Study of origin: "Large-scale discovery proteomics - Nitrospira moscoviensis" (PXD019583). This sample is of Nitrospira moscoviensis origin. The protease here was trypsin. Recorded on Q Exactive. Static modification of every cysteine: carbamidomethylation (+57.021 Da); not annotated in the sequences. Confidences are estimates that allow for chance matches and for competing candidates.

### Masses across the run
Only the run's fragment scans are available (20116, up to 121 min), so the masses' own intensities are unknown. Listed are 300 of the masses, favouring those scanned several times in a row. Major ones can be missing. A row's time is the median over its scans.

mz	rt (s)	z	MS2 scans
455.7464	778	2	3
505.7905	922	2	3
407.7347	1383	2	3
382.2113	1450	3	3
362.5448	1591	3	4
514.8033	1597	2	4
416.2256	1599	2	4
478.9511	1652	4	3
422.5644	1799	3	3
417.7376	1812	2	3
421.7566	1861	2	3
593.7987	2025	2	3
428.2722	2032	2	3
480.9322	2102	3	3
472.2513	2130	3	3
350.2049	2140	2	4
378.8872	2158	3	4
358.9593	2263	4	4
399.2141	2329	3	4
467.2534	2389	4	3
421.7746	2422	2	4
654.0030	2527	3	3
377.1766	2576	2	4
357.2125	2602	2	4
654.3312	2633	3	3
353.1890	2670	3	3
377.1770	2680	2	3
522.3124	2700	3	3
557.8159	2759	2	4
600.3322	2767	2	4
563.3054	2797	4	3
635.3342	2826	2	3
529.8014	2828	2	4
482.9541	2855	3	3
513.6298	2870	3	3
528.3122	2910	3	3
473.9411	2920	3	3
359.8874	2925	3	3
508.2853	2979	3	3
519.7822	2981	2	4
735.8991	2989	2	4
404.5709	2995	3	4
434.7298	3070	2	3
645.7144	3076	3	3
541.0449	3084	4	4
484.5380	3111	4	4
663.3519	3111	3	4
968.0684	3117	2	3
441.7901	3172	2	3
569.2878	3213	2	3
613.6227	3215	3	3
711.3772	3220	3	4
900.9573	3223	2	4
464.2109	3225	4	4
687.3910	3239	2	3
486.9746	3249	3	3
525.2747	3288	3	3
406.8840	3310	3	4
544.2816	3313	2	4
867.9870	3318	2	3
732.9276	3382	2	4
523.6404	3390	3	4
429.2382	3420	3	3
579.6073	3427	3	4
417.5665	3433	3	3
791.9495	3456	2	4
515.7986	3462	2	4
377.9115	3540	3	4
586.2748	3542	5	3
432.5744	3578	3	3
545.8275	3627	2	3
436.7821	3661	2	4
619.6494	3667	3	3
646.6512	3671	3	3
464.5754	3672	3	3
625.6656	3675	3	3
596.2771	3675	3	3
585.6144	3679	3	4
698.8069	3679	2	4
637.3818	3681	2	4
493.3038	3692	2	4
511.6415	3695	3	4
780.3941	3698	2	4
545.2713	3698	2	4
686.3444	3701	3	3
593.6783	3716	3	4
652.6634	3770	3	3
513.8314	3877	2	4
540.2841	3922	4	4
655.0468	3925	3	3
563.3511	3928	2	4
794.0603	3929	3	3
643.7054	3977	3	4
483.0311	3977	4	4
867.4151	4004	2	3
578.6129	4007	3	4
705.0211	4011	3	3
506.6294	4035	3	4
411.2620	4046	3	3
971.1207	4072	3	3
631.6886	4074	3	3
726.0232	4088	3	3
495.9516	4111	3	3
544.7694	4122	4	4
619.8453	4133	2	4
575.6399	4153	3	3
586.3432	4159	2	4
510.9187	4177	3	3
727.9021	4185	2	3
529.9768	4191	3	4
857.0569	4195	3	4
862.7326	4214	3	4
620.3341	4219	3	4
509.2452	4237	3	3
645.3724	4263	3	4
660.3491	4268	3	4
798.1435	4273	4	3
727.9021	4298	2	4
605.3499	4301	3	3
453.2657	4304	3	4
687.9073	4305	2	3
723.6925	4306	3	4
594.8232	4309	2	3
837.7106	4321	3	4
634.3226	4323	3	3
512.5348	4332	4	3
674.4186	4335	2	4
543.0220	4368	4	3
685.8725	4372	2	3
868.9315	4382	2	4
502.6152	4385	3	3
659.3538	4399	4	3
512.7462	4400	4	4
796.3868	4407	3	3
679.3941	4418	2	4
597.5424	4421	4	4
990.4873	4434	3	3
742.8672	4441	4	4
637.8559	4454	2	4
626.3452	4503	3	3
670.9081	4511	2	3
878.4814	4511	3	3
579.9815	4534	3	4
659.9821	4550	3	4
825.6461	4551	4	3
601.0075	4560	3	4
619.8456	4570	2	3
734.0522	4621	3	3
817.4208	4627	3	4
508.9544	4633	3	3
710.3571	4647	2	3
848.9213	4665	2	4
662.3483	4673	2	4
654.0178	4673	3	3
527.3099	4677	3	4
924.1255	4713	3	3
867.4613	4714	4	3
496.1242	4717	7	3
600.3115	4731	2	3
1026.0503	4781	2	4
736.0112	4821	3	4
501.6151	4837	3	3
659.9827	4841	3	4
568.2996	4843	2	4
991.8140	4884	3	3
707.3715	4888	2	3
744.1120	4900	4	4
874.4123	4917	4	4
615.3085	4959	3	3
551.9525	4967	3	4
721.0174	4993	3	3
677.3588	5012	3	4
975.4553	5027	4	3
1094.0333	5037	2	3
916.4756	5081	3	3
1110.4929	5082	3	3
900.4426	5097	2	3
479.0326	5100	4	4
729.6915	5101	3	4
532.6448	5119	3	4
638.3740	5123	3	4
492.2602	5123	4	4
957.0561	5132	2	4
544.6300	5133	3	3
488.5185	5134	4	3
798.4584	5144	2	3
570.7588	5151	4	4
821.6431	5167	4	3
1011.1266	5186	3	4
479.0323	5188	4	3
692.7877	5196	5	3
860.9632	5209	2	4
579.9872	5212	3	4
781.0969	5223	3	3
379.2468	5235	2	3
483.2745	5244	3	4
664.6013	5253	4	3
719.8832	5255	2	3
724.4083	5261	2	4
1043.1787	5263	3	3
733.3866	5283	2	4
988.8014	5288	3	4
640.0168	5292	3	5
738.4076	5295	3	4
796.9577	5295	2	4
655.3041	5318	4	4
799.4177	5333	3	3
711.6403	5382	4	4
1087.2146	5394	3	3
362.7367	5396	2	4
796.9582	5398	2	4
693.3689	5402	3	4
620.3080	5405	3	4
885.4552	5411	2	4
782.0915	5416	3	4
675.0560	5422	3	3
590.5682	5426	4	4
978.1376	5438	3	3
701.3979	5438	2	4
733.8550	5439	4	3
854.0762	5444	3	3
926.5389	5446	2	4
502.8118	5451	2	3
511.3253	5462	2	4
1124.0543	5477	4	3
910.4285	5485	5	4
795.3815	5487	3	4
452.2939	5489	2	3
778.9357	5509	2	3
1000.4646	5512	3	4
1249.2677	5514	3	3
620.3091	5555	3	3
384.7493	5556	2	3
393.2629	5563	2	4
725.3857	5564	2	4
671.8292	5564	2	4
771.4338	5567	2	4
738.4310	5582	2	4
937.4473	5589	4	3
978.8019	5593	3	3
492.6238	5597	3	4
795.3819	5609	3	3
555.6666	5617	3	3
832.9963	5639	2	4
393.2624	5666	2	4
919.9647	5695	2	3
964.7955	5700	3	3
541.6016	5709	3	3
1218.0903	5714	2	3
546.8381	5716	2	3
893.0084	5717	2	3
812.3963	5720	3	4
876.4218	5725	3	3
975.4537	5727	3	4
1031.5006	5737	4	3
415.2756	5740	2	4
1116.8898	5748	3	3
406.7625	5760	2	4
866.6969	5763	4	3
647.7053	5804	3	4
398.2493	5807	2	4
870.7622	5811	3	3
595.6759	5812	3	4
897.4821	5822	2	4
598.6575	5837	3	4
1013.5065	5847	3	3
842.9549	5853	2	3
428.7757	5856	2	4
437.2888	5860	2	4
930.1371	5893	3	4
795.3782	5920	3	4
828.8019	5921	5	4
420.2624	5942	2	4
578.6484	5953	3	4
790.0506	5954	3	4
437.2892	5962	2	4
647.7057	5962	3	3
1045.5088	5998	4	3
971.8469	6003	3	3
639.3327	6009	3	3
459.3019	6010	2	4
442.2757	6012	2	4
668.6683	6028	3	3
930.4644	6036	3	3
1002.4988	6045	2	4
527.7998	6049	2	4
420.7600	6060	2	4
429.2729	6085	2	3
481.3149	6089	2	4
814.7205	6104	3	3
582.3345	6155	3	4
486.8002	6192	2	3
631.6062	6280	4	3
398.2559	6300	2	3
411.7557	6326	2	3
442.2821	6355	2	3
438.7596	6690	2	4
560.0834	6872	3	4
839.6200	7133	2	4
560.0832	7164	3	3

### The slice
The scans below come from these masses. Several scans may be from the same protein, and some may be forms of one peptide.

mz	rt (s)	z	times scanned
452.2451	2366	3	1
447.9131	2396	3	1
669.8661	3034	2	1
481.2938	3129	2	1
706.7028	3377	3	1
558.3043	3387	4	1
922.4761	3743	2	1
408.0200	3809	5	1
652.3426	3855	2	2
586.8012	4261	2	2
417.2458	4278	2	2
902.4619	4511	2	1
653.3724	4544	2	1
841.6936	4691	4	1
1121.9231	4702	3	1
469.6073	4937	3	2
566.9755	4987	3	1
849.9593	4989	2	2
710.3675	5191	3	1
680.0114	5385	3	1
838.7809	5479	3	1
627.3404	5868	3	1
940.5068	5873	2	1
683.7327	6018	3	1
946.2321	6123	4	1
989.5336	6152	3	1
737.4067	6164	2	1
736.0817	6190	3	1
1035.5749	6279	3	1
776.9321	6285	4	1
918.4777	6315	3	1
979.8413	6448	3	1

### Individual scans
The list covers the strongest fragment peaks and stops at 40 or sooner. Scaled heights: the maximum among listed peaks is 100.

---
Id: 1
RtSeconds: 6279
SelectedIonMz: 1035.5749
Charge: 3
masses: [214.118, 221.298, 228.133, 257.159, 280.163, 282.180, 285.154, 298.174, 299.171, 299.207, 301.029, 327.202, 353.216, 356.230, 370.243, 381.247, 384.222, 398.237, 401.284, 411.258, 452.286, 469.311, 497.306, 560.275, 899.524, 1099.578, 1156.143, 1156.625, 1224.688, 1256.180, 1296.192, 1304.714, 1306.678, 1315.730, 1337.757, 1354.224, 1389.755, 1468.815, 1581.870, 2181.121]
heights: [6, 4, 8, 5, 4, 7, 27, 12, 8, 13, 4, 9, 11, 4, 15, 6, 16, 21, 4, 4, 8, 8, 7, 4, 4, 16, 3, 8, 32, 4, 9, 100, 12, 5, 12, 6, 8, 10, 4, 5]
Peaks accounted for:
mz,ion
401.28,y3
1315.73,y11
1099.58,y19^2
1256.18,y22^2
1304.71,y23^2
1354.22,y24^2
1389.76,y25^2
228.13,b3
327.20,b4
398.24,b5
497.31,b6
257.16,y4-NH3^2
2181.12,y19-NH3
1296.19,y23-NH3^2
299.21,a4
370.24,a5
469.31,a6
214.12,internal-GGV
280.16,internal-PSL-H2O
285.15,internal-GGVA
298.17,internal-PSL
411.26,internal-PSLI
Call: LGGVAVPSLIPLLVSEEDEIRQSATEIIR (probable, 90%)

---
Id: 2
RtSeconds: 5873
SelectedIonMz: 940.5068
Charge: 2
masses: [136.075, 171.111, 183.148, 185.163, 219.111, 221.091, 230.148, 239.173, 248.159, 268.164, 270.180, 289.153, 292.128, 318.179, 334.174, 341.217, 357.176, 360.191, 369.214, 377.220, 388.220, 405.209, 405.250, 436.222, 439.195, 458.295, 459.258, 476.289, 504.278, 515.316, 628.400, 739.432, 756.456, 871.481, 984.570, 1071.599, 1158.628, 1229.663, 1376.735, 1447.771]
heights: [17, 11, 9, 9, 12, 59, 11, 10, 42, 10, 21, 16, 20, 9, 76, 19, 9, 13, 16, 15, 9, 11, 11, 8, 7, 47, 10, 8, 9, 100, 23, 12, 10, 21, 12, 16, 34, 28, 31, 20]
Peaks accounted for:
mz,ion
248.16,y2
458.30,y4
515.32,y5
628.40,y6
756.46,y7
871.48,y8
984.57,y9
1071.60,y10
1158.63,y11
1229.66,y12
1376.74,y13
1447.77,y14
221.09,b2
334.17,b3
504.28,b5
230.15,y2-H2O
739.43,y7-NH3
171.11,internal-GL
219.11,internal-AF
268.16,internal-IGP
270.18,internal-GLV
318.18,internal-VAF
341.22,internal-GLVA
357.18,internal-LDQ
369.21,internal-GPIT
136.08,immonium Y
Call: YGLVAFASSLDQIGPITK (confident, 99%)

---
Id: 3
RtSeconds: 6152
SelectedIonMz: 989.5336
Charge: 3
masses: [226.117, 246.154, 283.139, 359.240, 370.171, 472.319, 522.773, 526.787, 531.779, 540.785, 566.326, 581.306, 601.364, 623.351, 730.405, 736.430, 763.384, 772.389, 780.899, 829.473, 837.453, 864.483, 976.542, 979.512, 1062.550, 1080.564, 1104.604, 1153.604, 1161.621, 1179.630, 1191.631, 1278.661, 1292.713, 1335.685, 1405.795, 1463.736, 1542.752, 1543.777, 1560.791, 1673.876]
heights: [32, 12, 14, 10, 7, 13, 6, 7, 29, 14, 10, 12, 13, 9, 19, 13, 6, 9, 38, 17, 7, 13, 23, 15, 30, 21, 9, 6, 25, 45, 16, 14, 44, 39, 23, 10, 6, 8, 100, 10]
Peaks accounted for:
mz,ion
246.15,y2
359.24,y3
472.32,y4
601.36,y5
730.41,y6
829.47,y7
976.54,y8
1104.60,y9
1191.63,y10
1278.66,y11
1335.69,y12
1463.74,y13
1560.79,y14
780.90,y14^2
1673.88,y15
566.33,b5
623.35,b6
736.43,b7
864.48,b8
979.51,b9
1080.56,b10
540.79,b10^2
1179.63,b11
1292.71,b12
1405.80,b13
1543.78,y14-NH3
772.39,y14-NH3^2
1062.55,b10-H2O
531.78,b10-H2O^2
1161.62,b11-H2O
226.12,internal-PQ
283.14,internal-PQG
370.17,internal-PQGS
Call: TTILHGLQDTVILPQGSSQFVEELLAR via the M+1 peak (confident, 99%)

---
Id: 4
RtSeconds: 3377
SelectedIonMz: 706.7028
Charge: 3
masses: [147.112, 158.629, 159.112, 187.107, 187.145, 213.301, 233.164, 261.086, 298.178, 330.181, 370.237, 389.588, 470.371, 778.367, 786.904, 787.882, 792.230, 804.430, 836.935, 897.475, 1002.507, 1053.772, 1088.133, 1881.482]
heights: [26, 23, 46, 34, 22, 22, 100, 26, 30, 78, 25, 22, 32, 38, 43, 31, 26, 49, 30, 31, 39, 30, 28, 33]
Peaks accounted for:
mz,ion
147.11,y1
778.37,y6
786.90,y13^2
330.18,b3-H2O
233.16,a2
Call: FLSVVQEGRPNLQM[Oxidation]DQIK (possible, 60%)

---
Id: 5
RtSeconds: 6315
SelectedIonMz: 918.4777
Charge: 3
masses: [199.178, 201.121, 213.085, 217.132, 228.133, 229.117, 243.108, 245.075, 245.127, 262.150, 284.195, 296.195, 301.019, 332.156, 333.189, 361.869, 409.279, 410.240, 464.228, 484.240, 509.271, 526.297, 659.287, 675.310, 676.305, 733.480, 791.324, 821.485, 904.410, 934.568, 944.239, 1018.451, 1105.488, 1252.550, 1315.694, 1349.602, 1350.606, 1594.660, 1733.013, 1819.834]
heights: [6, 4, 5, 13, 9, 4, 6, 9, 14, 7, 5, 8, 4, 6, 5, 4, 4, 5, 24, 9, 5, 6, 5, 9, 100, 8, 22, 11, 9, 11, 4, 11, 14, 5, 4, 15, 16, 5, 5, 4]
Peaks accounted for:
mz,ion
262.15,y2
333.19,y3
464.23,y4
676.31,y6
791.32,y7
904.41,y8
1018.45,y9
1105.49,y10
1252.55,y11
1349.60,y12
675.31,y12^2
1819.83,y16
284.20,b3
526.30,b5
821.49,b8
934.57,b9
245.13,y2-NH3
659.29,y6-NH3
509.27,b5-NH3
201.12,internal-LD-CO
213.09,internal-DP
228.13,internal-VQ
229.12,internal-LD
243.11,internal-QN
245.08,internal-DE
296.20,internal-PVV
332.16,internal-PFS
409.28,internal-PVVL
410.24,internal-NPVV
1350.61,y12+i
Call: ALVQNPVVLLLDEPFSNLDPDMASR (confident, 99%)

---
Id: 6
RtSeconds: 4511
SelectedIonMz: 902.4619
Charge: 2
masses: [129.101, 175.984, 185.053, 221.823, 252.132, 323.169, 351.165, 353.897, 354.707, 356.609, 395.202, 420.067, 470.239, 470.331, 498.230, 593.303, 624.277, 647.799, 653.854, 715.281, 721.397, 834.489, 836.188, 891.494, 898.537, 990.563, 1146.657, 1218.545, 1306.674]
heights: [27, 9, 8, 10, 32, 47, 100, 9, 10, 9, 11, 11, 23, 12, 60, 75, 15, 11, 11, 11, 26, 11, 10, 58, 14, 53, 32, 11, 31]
Peaks accounted for:
mz,ion
395.20,y3
593.30,y5
721.40,y6
834.49,y7
891.49,y8
990.56,y9
1146.66,y11
1306.67,y12
653.85,y12^2
351.17,b4
498.23,b5
715.28,b7
252.13,a3
323.17,a4
470.24,a5
Call: [Gln->pyro-Glu]-QPAAFCGVVGLKPTYGR (confident, 99%)

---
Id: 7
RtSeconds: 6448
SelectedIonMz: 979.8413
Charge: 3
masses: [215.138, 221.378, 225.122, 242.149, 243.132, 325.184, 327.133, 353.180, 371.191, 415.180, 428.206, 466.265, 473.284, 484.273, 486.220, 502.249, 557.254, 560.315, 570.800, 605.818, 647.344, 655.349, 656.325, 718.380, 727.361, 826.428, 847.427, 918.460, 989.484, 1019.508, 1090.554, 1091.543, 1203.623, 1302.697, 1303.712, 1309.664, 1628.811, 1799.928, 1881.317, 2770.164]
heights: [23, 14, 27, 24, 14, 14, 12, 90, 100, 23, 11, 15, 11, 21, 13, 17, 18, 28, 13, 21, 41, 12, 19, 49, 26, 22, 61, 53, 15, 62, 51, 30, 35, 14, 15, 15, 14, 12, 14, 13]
Peaks accounted for:
mz,ion
473.28,y4
560.32,y5
647.34,y6
718.38,y7
847.43,y8
918.46,y9
1019.51,y10
1090.55,y11
1203.62,y12
1302.70,y13
1628.81,y15
243.13,b2
371.19,b3
484.27,b4
225.12,b2-H2O
353.18,b3-H2O
466.27,b4-H2O
215.14,a2
242.15,internal-IQ
327.13,internal-YY
415.18,internal-PTTD
486.22,internal-PTTDA
557.25,internal-PTTDAA
Call: EIQLPTTDAAVAVYYVLATAEASSNLAR (confident, 99%)

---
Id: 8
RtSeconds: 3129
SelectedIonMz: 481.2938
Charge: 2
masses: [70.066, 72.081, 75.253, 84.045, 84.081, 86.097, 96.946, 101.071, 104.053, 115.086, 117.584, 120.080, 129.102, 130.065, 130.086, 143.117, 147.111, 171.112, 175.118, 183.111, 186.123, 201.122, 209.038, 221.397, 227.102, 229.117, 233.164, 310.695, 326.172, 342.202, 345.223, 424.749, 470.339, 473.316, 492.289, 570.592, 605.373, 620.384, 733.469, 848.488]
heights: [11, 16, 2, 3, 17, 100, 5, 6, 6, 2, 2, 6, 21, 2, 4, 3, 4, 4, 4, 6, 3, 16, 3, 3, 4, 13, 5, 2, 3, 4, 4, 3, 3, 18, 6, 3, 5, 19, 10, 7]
Peaks accounted for:
mz,ion
147.11,y1
473.32,y4
620.38,y5
310.70,y5^2
733.47,y6
848.49,y7
424.75,y7^2
229.12,b2
342.20,b3
129.10,y1-H2O
130.09,y1-NH3
201.12,a2
143.12,internal-GL-CO
171.11,internal-GL
84.08,immonium K-NH3
86.10,immonium L/I
120.08,immonium F
Call: LDLFGLRK (confident, 99%)

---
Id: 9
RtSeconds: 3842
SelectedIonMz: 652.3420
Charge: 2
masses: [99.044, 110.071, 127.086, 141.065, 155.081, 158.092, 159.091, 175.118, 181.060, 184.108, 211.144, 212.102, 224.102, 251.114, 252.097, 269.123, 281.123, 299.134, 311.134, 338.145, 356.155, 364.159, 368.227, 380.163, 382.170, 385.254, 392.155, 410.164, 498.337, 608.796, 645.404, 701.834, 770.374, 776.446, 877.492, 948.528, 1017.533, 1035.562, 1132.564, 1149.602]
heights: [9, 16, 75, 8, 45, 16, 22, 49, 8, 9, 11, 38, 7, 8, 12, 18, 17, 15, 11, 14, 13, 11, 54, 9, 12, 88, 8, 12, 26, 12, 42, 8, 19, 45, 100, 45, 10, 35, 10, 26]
Peaks accounted for:
mz,ion
175.12,y1
385.25,y3
498.34,y4
645.40,y5
776.45,y6
877.49,y7
948.53,y8
1035.56,y9
1149.60,y10
155.08,b2
269.12,b3
356.16,b4
158.09,y1-NH3
368.23,y3-NH3
251.11,b3-H2O
252.10,b3-NH3
338.15,b4-H2O
410.16,b5-NH3
127.09,a2
184.11,internal-PN-CO
211.14,internal-IP
212.10,internal-PN
281.12,internal-PNS-H2O
299.13,internal-PNS
380.16,internal-TMF
Call: GPNSATMFIPLR (confident, 99%)

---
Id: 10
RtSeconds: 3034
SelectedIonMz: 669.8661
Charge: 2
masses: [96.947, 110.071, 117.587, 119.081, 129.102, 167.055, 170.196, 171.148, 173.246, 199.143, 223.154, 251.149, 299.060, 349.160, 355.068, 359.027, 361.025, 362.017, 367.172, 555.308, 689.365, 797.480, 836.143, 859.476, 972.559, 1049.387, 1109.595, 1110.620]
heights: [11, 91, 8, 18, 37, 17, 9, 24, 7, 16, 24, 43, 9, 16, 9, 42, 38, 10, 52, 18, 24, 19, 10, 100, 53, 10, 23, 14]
Peaks accounted for:
mz,ion
689.37,y6
859.48,y8
972.56,y9
1109.60,y10
555.31,y10^2
367.17,b3
349.16,b3-H2O
223.15,internal-HL-CO
251.15,internal-HL
110.07,immonium H
Call: TQHLGLGLVNMR (probable, 90%)

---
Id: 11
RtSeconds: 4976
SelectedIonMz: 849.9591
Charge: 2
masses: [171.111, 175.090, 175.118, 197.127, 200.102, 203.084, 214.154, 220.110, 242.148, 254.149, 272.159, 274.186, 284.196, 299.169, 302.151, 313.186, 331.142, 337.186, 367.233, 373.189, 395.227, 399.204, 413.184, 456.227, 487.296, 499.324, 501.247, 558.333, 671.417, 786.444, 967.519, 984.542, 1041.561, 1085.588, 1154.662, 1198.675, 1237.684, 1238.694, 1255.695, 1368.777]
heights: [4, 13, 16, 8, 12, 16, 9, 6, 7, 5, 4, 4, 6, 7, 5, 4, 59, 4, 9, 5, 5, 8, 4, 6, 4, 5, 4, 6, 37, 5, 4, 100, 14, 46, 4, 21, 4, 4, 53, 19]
Peaks accounted for:
mz,ion
175.12,y1
274.19,y2
487.30,y4
558.33,y5
671.42,y6
786.44,y7
984.54,y9
1085.59,y10
1198.68,y11
1255.70,y12
1368.78,y13
203.08,b2
331.14,b3
501.25,b5
967.52,y9-NH3
1237.68,y12-H2O
175.09,a2
171.11,internal-LG
200.10,internal-AQ
214.15,internal-QL-CO
242.15,internal-QL
254.15,internal-GLT-H2O
272.16,internal-GLT
284.20,internal-LGL
299.17,internal-QLG
313.19,internal-AQL
1238.69,y12-H2O+i
Call: MAQLGLTPTDIANVVR (confident, 99%)

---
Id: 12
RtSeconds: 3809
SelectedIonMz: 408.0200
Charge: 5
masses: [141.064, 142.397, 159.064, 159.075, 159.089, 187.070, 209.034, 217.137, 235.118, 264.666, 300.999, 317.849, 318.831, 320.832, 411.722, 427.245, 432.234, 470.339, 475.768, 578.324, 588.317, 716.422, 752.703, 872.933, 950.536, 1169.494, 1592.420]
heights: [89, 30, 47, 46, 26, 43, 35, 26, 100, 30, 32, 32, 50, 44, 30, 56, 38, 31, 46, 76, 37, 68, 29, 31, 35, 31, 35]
Peaks accounted for:
mz,ion
716.42,y5
427.25,y6^2
950.54,y7
475.77,y7^2
187.07,b2
159.08,a2
159.09,immonium W
Call: ADAMLLDLKDPHWLNRK (probable, 90%)

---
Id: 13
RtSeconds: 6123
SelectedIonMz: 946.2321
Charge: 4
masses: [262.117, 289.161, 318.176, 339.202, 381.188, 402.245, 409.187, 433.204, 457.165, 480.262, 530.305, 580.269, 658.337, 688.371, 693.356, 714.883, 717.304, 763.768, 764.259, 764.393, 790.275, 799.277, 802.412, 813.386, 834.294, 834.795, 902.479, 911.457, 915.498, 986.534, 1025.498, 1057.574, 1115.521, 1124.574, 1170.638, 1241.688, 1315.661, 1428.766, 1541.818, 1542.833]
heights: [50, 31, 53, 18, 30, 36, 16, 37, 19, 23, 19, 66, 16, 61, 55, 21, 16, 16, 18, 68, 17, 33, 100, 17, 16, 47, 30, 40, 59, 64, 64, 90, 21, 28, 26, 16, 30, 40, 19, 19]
Peaks accounted for:
mz,ion
318.18,y4
433.20,y5
580.27,y6
693.36,y7
764.39,y8
911.46,y9
1025.50,y10
1124.57,y11
717.30,b7
1115.52,b11
457.17,b5-H2O
339.20,internal-PQI
Call: NSDGTIEIEGVPQIQVAQHPSTGALLVNFALFDGGGK via the M+2 peak (likely, 80%)

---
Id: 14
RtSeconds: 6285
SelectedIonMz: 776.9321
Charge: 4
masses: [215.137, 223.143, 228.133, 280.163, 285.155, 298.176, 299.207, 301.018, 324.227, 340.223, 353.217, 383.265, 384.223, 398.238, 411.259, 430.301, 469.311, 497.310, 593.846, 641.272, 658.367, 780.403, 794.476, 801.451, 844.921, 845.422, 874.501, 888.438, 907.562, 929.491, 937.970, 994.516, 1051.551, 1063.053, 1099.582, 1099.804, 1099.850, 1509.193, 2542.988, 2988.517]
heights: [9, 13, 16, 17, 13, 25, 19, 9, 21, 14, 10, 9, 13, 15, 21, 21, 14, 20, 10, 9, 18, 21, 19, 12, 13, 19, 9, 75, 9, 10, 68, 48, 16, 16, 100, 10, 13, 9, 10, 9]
The same neutral mass as scan 1, in a different charge state and at about the same time. The peaks in common include scan 1's b3, b5, b6 and y19^2.
Peaks accounted for:
mz,ion
593.85,y10^2
658.37,y11^2
780.40,y13^2
844.92,y14^2
888.44,y15^2
937.97,y16^2
994.52,y17^2
1099.58,y19^2
228.13,b3
398.24,b5
497.31,b6
794.48,b9
907.56,b10
469.31,a6
280.16,internal-PSL-H2O
285.16,internal-GGVA
298.18,internal-PSL
324.23,internal-LIP
411.26,internal-PSLI
845.42,y14^2+i
Call: LGGVAVPSLIPLLVSEEDEIRQSATEIIR (probable, 90%)

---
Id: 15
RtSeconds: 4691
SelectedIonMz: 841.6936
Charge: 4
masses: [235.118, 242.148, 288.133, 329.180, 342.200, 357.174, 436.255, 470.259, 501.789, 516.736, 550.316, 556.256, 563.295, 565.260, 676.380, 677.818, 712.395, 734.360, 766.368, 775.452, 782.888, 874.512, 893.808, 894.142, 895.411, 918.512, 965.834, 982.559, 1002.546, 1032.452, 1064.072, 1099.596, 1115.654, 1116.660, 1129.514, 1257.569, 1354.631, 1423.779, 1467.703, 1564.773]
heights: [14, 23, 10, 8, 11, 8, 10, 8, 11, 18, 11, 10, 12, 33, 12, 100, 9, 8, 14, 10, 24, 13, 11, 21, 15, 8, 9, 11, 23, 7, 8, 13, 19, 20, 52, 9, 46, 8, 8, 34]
Peaks accounted for:
mz,ion
766.37,y8
895.41,y9
1032.45,y10
516.74,y10^2
1129.51,y11
565.26,y11^2
1257.57,y13
1354.63,y14
677.82,y14^2
1467.70,y15
734.36,y15^2
1564.77,y16
782.89,y16^2
893.81,y27^3
342.20,b3
470.26,b4
556.26,y11-H2O^2
235.12,internal-PH
242.15,internal-IQ
329.18,internal-IQS
357.17,internal-DIQ
436.26,internal-PLPGA
563.30,internal-PGLGTH
894.14,y27^3+i
Call: LDIQSQPGLGTHIVVQIPLPGAPHESSTSAASR (probable, 90%)

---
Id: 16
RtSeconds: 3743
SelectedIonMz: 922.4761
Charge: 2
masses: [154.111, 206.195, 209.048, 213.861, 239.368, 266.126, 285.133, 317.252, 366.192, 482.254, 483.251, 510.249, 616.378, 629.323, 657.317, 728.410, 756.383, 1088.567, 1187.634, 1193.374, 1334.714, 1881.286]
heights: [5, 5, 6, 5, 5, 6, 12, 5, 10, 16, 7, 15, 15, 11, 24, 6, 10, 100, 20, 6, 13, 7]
Peaks accounted for:
mz,ion
616.38,y6
1088.57,y10
1187.63,y11
1334.71,y12
510.25,b4
657.32,b5
756.38,b6
482.25,a4
629.32,a5
266.13,internal-QH
285.13,internal-HF
Call: MLQHFVPPYDATVVAR (probable, 90%)

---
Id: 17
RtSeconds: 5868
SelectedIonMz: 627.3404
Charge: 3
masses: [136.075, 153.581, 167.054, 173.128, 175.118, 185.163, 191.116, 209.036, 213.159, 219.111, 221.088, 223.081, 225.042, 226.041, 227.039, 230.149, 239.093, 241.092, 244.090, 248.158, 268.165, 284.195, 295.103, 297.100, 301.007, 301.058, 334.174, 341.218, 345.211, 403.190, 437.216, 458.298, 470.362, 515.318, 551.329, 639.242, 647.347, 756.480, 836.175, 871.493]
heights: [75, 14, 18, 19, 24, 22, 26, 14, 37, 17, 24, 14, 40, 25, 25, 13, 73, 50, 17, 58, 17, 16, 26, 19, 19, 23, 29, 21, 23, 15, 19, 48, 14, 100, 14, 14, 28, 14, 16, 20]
Same neutral mass as scan 2, at another charge and at about the same time. Recurring here: that scan's b2, b3, y2, y4, y5 and y8.
Peaks accounted for:
mz,ion
248.16,y2
458.30,y4
515.32,y5
871.49,y8
221.09,b2
334.17,b3
230.15,y2-H2O
268.17,internal-IGP
284.20,internal-LVA
341.22,internal-GLVA
136.08,immonium Y
Call: YGLVAFASSLDQIGPITK (probable, 90%)

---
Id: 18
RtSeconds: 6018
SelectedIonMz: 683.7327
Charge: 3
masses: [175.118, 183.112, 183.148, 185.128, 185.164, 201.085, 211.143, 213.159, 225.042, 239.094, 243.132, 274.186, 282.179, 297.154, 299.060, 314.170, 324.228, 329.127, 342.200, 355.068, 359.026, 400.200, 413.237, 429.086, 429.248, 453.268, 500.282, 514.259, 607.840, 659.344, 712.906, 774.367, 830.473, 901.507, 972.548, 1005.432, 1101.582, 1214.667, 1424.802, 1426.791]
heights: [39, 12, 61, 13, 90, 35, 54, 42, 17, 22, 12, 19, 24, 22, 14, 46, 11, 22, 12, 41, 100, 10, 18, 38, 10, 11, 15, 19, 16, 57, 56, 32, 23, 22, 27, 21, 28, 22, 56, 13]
Peaks accounted for:
mz,ion
175.12,y1
274.19,y2
830.47,y7
901.51,y8
972.55,y9
1101.58,y10
1214.67,y11
607.84,y11^2
1424.80,y13
712.91,y13^2
213.16,b2
342.20,b3
413.24,b4
514.26,y4-H2O
185.16,a2
183.15,internal-PL-CO
185.13,internal-AL
201.09,internal-EA
211.14,internal-PL
243.13,internal-IE
314.17,internal-IEA
324.23,internal-PLL
453.27,internal-PLLE
Call: VIEALVPLLEAAGLKEEVR (confident, 99%)

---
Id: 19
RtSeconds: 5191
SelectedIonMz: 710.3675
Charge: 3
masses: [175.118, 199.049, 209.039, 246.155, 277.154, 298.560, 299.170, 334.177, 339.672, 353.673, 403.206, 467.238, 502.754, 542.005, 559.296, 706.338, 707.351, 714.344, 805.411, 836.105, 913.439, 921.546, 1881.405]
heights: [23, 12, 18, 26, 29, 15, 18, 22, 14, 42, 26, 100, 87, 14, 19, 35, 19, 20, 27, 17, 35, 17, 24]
Peaks accounted for:
mz,ion
714.34,y6
913.44,y9
706.34,b5
353.67,b5^2
805.41,b6
403.21,b6^2
467.24,b7^2
502.75,b8^2
559.30,b9^2
299.17,internal-VQA
Call: RPWEHVQALVGAAYGEFAK (probable, 90%)

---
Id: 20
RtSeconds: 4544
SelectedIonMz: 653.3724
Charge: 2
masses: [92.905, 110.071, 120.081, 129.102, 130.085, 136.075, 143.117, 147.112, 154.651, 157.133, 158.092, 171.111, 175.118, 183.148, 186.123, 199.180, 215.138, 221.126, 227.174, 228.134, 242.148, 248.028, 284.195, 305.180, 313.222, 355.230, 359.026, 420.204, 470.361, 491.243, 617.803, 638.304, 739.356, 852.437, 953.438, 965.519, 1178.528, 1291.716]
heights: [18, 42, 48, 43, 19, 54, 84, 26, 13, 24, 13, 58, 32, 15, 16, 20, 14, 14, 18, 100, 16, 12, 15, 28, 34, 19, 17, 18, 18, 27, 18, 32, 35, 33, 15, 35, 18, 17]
Peaks accounted for:
mz,ion
147.11,y1
305.18,y3
420.20,y4
491.24,y5
638.30,y6
739.36,y7
852.44,y8
965.52,y9
171.11,b2
228.13,b3
129.10,y1-H2O
130.09,y1-NH3
186.12,y2-H2O
143.12,a2
199.18,internal-IL-CO
215.14,internal-LT
227.17,internal-IL
242.15,internal-AGI
284.20,internal-GIL
355.23,internal-AGIL
120.08,immonium F
Call: VAGILLTFADTGK (confident, 99%)

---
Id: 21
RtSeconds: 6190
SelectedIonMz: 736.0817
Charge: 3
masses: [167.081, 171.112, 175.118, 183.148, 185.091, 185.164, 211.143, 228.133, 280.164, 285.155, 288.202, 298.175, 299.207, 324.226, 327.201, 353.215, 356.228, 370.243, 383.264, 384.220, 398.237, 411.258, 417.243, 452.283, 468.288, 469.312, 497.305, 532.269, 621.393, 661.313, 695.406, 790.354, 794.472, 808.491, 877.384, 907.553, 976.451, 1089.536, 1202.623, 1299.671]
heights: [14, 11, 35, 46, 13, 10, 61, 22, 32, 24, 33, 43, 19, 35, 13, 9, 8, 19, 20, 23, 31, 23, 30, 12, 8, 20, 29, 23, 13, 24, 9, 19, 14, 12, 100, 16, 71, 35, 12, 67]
Compared with scan 14, the neutral mass is about 898.48 Da lighter. Shared peaks include that scan's b3, b5, b6, b9 and b10.
Peaks accounted for:
mz,ion
175.12,y1
288.20,y2
417.24,y3
532.27,y4
661.31,y5
790.35,y6
877.38,y7
976.45,y8
1089.54,y9
1202.62,y10
1299.67,y11
171.11,b2
228.13,b3
327.20,b4
398.24,b5
497.31,b6
794.47,b9
907.55,b10
299.21,a4
370.24,a5
469.31,a6
167.08,internal-PS-H2O
183.15,internal-IP-CO
185.09,internal-PS
211.14,internal-IP
280.16,internal-PSL-H2O
285.16,internal-GGVA
298.18,internal-PSL
324.23,internal-LIP
411.26,internal-PSLI
621.39,internal-PSLIPL
Call: LGGVAVPSLIPLLVSEEDEIR (confident, 99%)

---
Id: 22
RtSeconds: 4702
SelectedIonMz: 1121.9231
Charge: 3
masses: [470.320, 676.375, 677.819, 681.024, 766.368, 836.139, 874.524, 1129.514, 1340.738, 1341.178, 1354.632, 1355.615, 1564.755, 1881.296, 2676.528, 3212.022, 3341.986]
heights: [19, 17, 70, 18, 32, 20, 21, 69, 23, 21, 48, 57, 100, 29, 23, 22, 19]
The same neutral mass as scan 15, at another charge and at about the same time. Shared peaks include that scan's y8, y11, y14, y14^2 and y16.
Peaks accounted for:
mz,ion
766.37,y8
1129.51,y11
1354.63,y14
677.82,y14^2
1564.76,y16
Call: LDIQSQPGLGTHIVVQIPLPGAPHESSTSAASR (possible, 60%)

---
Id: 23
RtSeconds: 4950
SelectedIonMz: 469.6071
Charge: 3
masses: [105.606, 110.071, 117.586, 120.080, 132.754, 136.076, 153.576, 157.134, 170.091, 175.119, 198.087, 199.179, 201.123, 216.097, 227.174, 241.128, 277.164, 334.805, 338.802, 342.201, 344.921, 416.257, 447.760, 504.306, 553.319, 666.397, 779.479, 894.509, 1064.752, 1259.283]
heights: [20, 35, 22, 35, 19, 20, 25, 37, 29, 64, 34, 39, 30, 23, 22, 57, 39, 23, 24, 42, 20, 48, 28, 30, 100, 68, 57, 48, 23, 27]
Peaks accounted for:
mz,ion
175.12,y1
416.26,y3
553.32,y4
277.16,y4^2
666.40,y5
779.48,y6
894.51,y7
447.76,y7^2
504.31,y8^2
216.10,b3
198.09,b3-H2O
199.18,internal-LL-CO
227.17,internal-LL
342.20,internal-LLD
110.07,immonium H
Call: GGTALLDLLHQIR (confident, 99%)

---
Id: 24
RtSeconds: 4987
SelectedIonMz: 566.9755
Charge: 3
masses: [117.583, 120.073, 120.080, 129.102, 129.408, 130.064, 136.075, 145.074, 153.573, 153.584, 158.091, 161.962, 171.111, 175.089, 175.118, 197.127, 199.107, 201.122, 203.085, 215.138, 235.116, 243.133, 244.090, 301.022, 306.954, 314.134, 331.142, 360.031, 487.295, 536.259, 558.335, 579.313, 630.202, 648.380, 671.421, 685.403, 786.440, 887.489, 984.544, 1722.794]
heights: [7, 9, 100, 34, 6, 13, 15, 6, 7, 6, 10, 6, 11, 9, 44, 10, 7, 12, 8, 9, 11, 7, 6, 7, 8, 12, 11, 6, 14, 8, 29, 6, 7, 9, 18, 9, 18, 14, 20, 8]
The same neutral mass as scan 11, in a different charge state and at about the same time. The peaks in common include that scan's b2, b3, y1, y4, y5, y6, y7 and y9.
Peaks accounted for:
mz,ion
175.12,y1
487.30,y4
558.34,y5
671.42,y6
786.44,y7
887.49,y8
984.54,y9
203.09,b2
331.14,b3
158.09,y1-NH3
175.09,a2
314.13,internal-PTD
Call: MAQLGLTPTDIANVVR (confident, 99%)

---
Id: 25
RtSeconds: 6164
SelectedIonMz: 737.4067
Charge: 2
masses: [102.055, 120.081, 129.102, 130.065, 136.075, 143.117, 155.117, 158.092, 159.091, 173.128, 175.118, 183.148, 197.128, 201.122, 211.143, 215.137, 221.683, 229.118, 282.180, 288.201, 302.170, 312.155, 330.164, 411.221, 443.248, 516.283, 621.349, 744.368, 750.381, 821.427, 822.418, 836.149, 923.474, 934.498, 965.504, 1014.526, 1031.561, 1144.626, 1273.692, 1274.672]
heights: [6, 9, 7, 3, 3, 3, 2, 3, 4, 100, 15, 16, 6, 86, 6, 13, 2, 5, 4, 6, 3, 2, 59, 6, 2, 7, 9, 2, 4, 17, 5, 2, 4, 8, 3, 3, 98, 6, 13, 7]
Peaks accounted for:
mz,ion
175.12,y1
288.20,y2
621.35,y4
821.43,y6
411.22,y6^2
1031.56,y8
516.28,y8^2
1273.69,y10
201.12,b2
330.16,b3
443.25,b4
158.09,y1-NH3
1014.53,y8-NH3
312.16,b3-H2O
173.13,a2
302.17,a3
183.15,internal-IP-CO
211.14,internal-IP
229.12,internal-VE
282.18,internal-PIA
744.37,internal-PIAEWF
102.06,immonium E
120.08,immonium F
159.09,immonium W
Call: TVEIPIAEWFLR (confident, 99%)

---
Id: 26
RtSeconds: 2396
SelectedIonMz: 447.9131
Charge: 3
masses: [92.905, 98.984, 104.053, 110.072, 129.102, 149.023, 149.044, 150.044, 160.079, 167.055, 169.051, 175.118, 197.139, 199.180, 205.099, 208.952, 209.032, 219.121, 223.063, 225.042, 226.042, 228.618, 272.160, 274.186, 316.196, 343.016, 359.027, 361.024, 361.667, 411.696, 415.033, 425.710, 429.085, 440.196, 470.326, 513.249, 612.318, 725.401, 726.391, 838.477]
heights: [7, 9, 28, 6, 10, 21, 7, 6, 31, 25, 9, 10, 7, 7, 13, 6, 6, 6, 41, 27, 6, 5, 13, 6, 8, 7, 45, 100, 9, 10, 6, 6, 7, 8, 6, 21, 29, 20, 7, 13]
Peaks accounted for:
mz,ion
175.12,y1
228.62,y4^2
513.25,y5
612.32,y6
725.40,y7
838.48,y8
205.10,a2
272.16,internal-TGL
104.05,immonium M
110.07,immonium H
Call: MTTGLLIVGHGSR (confident, 99%)

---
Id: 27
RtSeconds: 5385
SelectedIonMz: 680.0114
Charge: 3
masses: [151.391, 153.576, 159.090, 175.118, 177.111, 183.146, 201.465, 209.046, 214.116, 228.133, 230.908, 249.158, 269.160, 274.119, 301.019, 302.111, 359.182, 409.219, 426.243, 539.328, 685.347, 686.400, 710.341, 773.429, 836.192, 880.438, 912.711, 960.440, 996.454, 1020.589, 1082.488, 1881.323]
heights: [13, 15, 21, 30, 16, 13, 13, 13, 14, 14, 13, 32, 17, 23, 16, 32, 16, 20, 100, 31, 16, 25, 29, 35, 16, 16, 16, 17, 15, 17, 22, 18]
Peaks accounted for:
mz,ion
175.12,y1
426.24,y4
539.33,y5
686.40,y6
773.43,y7
302.11,b2
409.22,y4-NH3
274.12,a2
228.13,internal-VQ
159.09,immonium W
Call: DWYKEPVQFASFIPPGR via the M+1 peak (probable, 90%)

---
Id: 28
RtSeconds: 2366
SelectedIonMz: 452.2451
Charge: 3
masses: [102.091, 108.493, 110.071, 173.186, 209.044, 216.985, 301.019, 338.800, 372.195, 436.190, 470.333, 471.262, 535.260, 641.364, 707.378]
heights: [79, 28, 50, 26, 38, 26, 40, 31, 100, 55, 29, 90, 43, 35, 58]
Peaks accounted for:
mz,ion
436.19,y3
535.26,y4
707.38,b7
110.07,immonium H
Call: TQHLGLGLVNM[Oxidation]R (probable, 90%)

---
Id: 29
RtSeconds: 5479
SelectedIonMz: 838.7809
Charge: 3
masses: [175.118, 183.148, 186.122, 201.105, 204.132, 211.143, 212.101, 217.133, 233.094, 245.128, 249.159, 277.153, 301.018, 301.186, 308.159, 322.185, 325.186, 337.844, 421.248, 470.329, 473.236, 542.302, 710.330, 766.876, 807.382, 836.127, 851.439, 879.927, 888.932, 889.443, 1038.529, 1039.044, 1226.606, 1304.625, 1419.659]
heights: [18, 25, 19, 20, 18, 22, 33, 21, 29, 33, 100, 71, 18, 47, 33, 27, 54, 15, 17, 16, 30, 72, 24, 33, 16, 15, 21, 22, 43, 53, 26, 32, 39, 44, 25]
Peaks accounted for:
mz,ion
175.12,y1
542.30,y5
1226.61,y11
1038.53,y20^2
212.10,b2
325.19,b3
308.16,b3-NH3
322.19,internal-HLA
Call: NPLIGLGSLATHLAEQDQLPQAAR via the M+1 peak (probable, 90%)

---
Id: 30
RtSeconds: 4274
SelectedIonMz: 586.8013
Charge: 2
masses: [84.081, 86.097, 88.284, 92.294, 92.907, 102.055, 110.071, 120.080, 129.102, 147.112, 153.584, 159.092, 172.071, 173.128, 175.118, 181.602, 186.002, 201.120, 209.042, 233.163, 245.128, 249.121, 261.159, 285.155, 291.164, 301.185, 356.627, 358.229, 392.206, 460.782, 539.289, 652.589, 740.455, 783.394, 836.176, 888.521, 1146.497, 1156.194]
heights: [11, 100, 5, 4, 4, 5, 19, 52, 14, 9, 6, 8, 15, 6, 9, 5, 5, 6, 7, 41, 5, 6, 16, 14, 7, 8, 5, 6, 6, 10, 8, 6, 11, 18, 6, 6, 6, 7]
Peaks accounted for:
mz,ion
147.11,y1
291.16,y3
539.29,y5
783.39,y7
392.21,y7^2
261.16,b2
129.10,y1-H2O
233.16,a2
245.13,internal-PF
249.12,internal-FT
84.08,immonium K-NH3
86.10,immonium L/I
102.06,immonium E
120.08,immonium F
Call: IFEPFFTSGK (confident, 98%)

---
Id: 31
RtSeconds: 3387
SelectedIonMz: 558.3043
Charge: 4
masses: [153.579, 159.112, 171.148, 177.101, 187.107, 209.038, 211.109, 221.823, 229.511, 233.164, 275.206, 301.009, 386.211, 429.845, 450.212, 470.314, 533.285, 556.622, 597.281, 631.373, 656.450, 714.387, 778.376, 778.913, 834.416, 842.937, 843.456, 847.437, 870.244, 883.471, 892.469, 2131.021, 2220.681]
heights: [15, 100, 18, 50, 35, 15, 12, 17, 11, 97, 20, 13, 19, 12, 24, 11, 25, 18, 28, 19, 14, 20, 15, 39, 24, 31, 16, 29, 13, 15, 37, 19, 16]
Peaks accounted for:
mz,ion
275.21,y2
631.37,y5
714.39,y12^2
778.91,y13^2
842.94,y14^2
892.47,y15^2
834.42,y14-NH3^2
883.47,y15-H2O^2
233.16,a2
Call: FLSVVQEGRPNLQMDQIKK (probable, 90%)

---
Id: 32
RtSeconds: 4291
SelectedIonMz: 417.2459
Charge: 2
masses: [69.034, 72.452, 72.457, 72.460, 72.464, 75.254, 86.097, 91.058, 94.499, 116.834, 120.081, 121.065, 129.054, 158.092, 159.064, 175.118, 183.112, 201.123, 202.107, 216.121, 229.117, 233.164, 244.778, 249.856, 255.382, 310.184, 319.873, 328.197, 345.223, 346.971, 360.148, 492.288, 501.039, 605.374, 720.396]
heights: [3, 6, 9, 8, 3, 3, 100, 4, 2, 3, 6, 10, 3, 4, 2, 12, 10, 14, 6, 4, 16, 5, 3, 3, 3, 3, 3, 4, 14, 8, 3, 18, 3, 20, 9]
Against scan 8, the neutral mass is about 128.10 Da lighter. Shared peaks include scan 8's b2. Moved by the same mass: that scan's y4 to 345.22 (y3 here), y5 to 492.29 (y4 here), y6 to 605.37 (y5 here), y7 to 720.40 (y6 here).
Peaks accounted for:
mz,ion
175.12,y1
345.22,y3
492.29,y4
605.37,y5
720.40,y6
229.12,b2
158.09,y1-NH3
328.20,y3-NH3
201.12,a2
86.10,immonium L/I
120.08,immonium F
Call: LDLFGLR (confident, 99%)

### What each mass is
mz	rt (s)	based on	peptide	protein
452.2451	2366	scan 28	TQHLGLGLVNM[Oxidation]R	Oxygen sensor histidine kinase NreB (A0A0K2GHM4)
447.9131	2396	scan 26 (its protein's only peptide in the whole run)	MTTGLLIVGHGSR	cbiX (rests on one peptide)
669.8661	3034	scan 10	TQHLGLGLVNMR	Oxygen sensor histidine kinase NreB (A0A0K2GHM4)
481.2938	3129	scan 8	LDLFGLRK	Oxygen sensor histidine kinase NreB (A0A0K2GHM4)
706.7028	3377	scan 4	FLSVVQEGRPNLQM[Oxidation]DQIK (uncertain)	Putative Signal peptide peptidase SppA (A0A0K2GFI8), if the peptide is right
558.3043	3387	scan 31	FLSVVQEGRPNLQMDQIKK	Putative Signal peptide peptidase SppA (A0A0K2GFI8)
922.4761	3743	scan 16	MLQHFVPPYDATVVAR	gatA
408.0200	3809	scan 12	ADAMLLDLKDPHWLNRK	HEAT repeat domain-containing protein (A0A0K2GJ17)
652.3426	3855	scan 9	GPNSATMFIPLR	Multidrug efflux system protein (A0A0K2G6J6)
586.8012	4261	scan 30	IFEPFFTSGK	histidine kinase (A0A0K2GFC2)
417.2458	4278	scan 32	LDLFGLR	Oxygen sensor histidine kinase NreB (A0A0K2GHM4)
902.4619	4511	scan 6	[Gln->pyro-Glu]-QPAAFCGVVGLKPTYGR	gatA
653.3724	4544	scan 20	VAGILLTFADTGK	histidine kinase (A0A0K2GFC2)
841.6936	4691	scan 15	LDIQSQPGLGTHIVVQIPLPGAPHESSTSAASR	Oxygen sensor histidine kinase NreB (A0A0K2GHM4)
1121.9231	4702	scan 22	LDIQSQPGLGTHIVVQIPLPGAPHESSTSAASR (uncertain)	Oxygen sensor histidine kinase NreB (A0A0K2GHM4), if the peptide is right
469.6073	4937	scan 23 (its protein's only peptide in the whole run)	GGTALLDLLHQIR	histidine kinase (A0A0K2GHZ9) (rests on one peptide)
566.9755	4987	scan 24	MAQLGLTPTDIANVVR	Multidrug efflux system protein (A0A0K2G6J6)
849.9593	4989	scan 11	MAQLGLTPTDIANVVR	Multidrug efflux system protein (A0A0K2G6J6)
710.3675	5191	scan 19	RPWEHVQALVGAAYGEFAK	Multidrug efflux system protein (A0A0K2G6J6)
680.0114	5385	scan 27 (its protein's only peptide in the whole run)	DWYKEPVQFASFIPPGR via the M+1 peak	Uncharacterized protein (A0A0K2GIT5) (rests on one peptide)
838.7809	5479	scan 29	NPLIGLGSLATHLAEQDQLPQAAR via the M+1 peak	histidine kinase (A0A0K2GFC2)
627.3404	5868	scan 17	YGLVAFASSLDQIGPITK	gatA
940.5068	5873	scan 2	YGLVAFASSLDQIGPITK	gatA
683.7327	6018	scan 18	VIEALVPLLEAAGLKEEVR	gltX
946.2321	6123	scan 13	NSDGTIEIEGVPQIQVAQHPSTGALLVNFALFDGGGK via the M+2 peak (uncertain)	Uncharacterized protein (A0A0K2GCG4), if the peptide is right
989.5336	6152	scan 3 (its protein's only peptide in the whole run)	TTILHGLQDTVILPQGSSQFVEELLAR via the M+1 peak	Serine aminopeptidase S33 domain-containing protein (A0A0K2GKR5) (rests on one peptide)
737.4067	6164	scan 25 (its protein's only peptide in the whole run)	TVEIPIAEWFLR	Methyltransferase type 11 domain-containing protein (A0A0K2GG07) (rests on one peptide)
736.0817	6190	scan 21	LGGVAVPSLIPLLVSEEDEIR	HEAT repeat domain-containing protein (A0A0K2GJ17)
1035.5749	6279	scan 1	LGGVAVPSLIPLLVSEEDEIRQSATEIIR	HEAT repeat domain-containing protein (A0A0K2GJ17)
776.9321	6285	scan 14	LGGVAVPSLIPLLVSEEDEIRQSATEIIR	HEAT repeat domain-containing protein (A0A0K2GJ17)
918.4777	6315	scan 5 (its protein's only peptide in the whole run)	ALVQNPVVLLLDEPFSNLDPDMASR	potA (rests on one peptide)
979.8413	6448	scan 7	EIQLPTTDAAVAVYYVLATAEASSNLAR	gatA

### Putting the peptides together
- Scans 1, 12, 14 and 21: 3 peptides of HEAT repeat domain-containing protein (NITMOv2_4495, A0A0K2GJ17). These scans cover residues 101-117 and 157-185 of its 235 residues.
- Scans 2, 6, 7, 16 and 17: 4 peptides of Glutamyl-tRNA(Gln) amidotransferase subunit A (gatA, A0A0K2GG32). These scans cover residues 95-110, 181-197, 201-218 and 297-324 of its 488 residues.
- Scans 8, 10, 15, 28 and 32: 4 peptides of Oxygen sensor histidine kinase NreB (NITMOv2_4037, A0A0K2GHM4). These scans cover residues 232-239, 451-462 and 472-504 of its 504 residues. Scan 22 may belong here too.
- Scans 9, 11, 19 and 24: 3 peptides of Multidrug efflux system protein (NITMOv2_0025, A0A0K2G6J6). These scans cover residues 195-210, 619-630 and 636-654 of its 1084 residues.
- Scans 20, 29 and 30: 3 peptides of histidine kinase (NITMOv2_3256, A0A0K2GFC2). These scans cover residues 505-528, 636-648 and 658-667 of its 711 residues.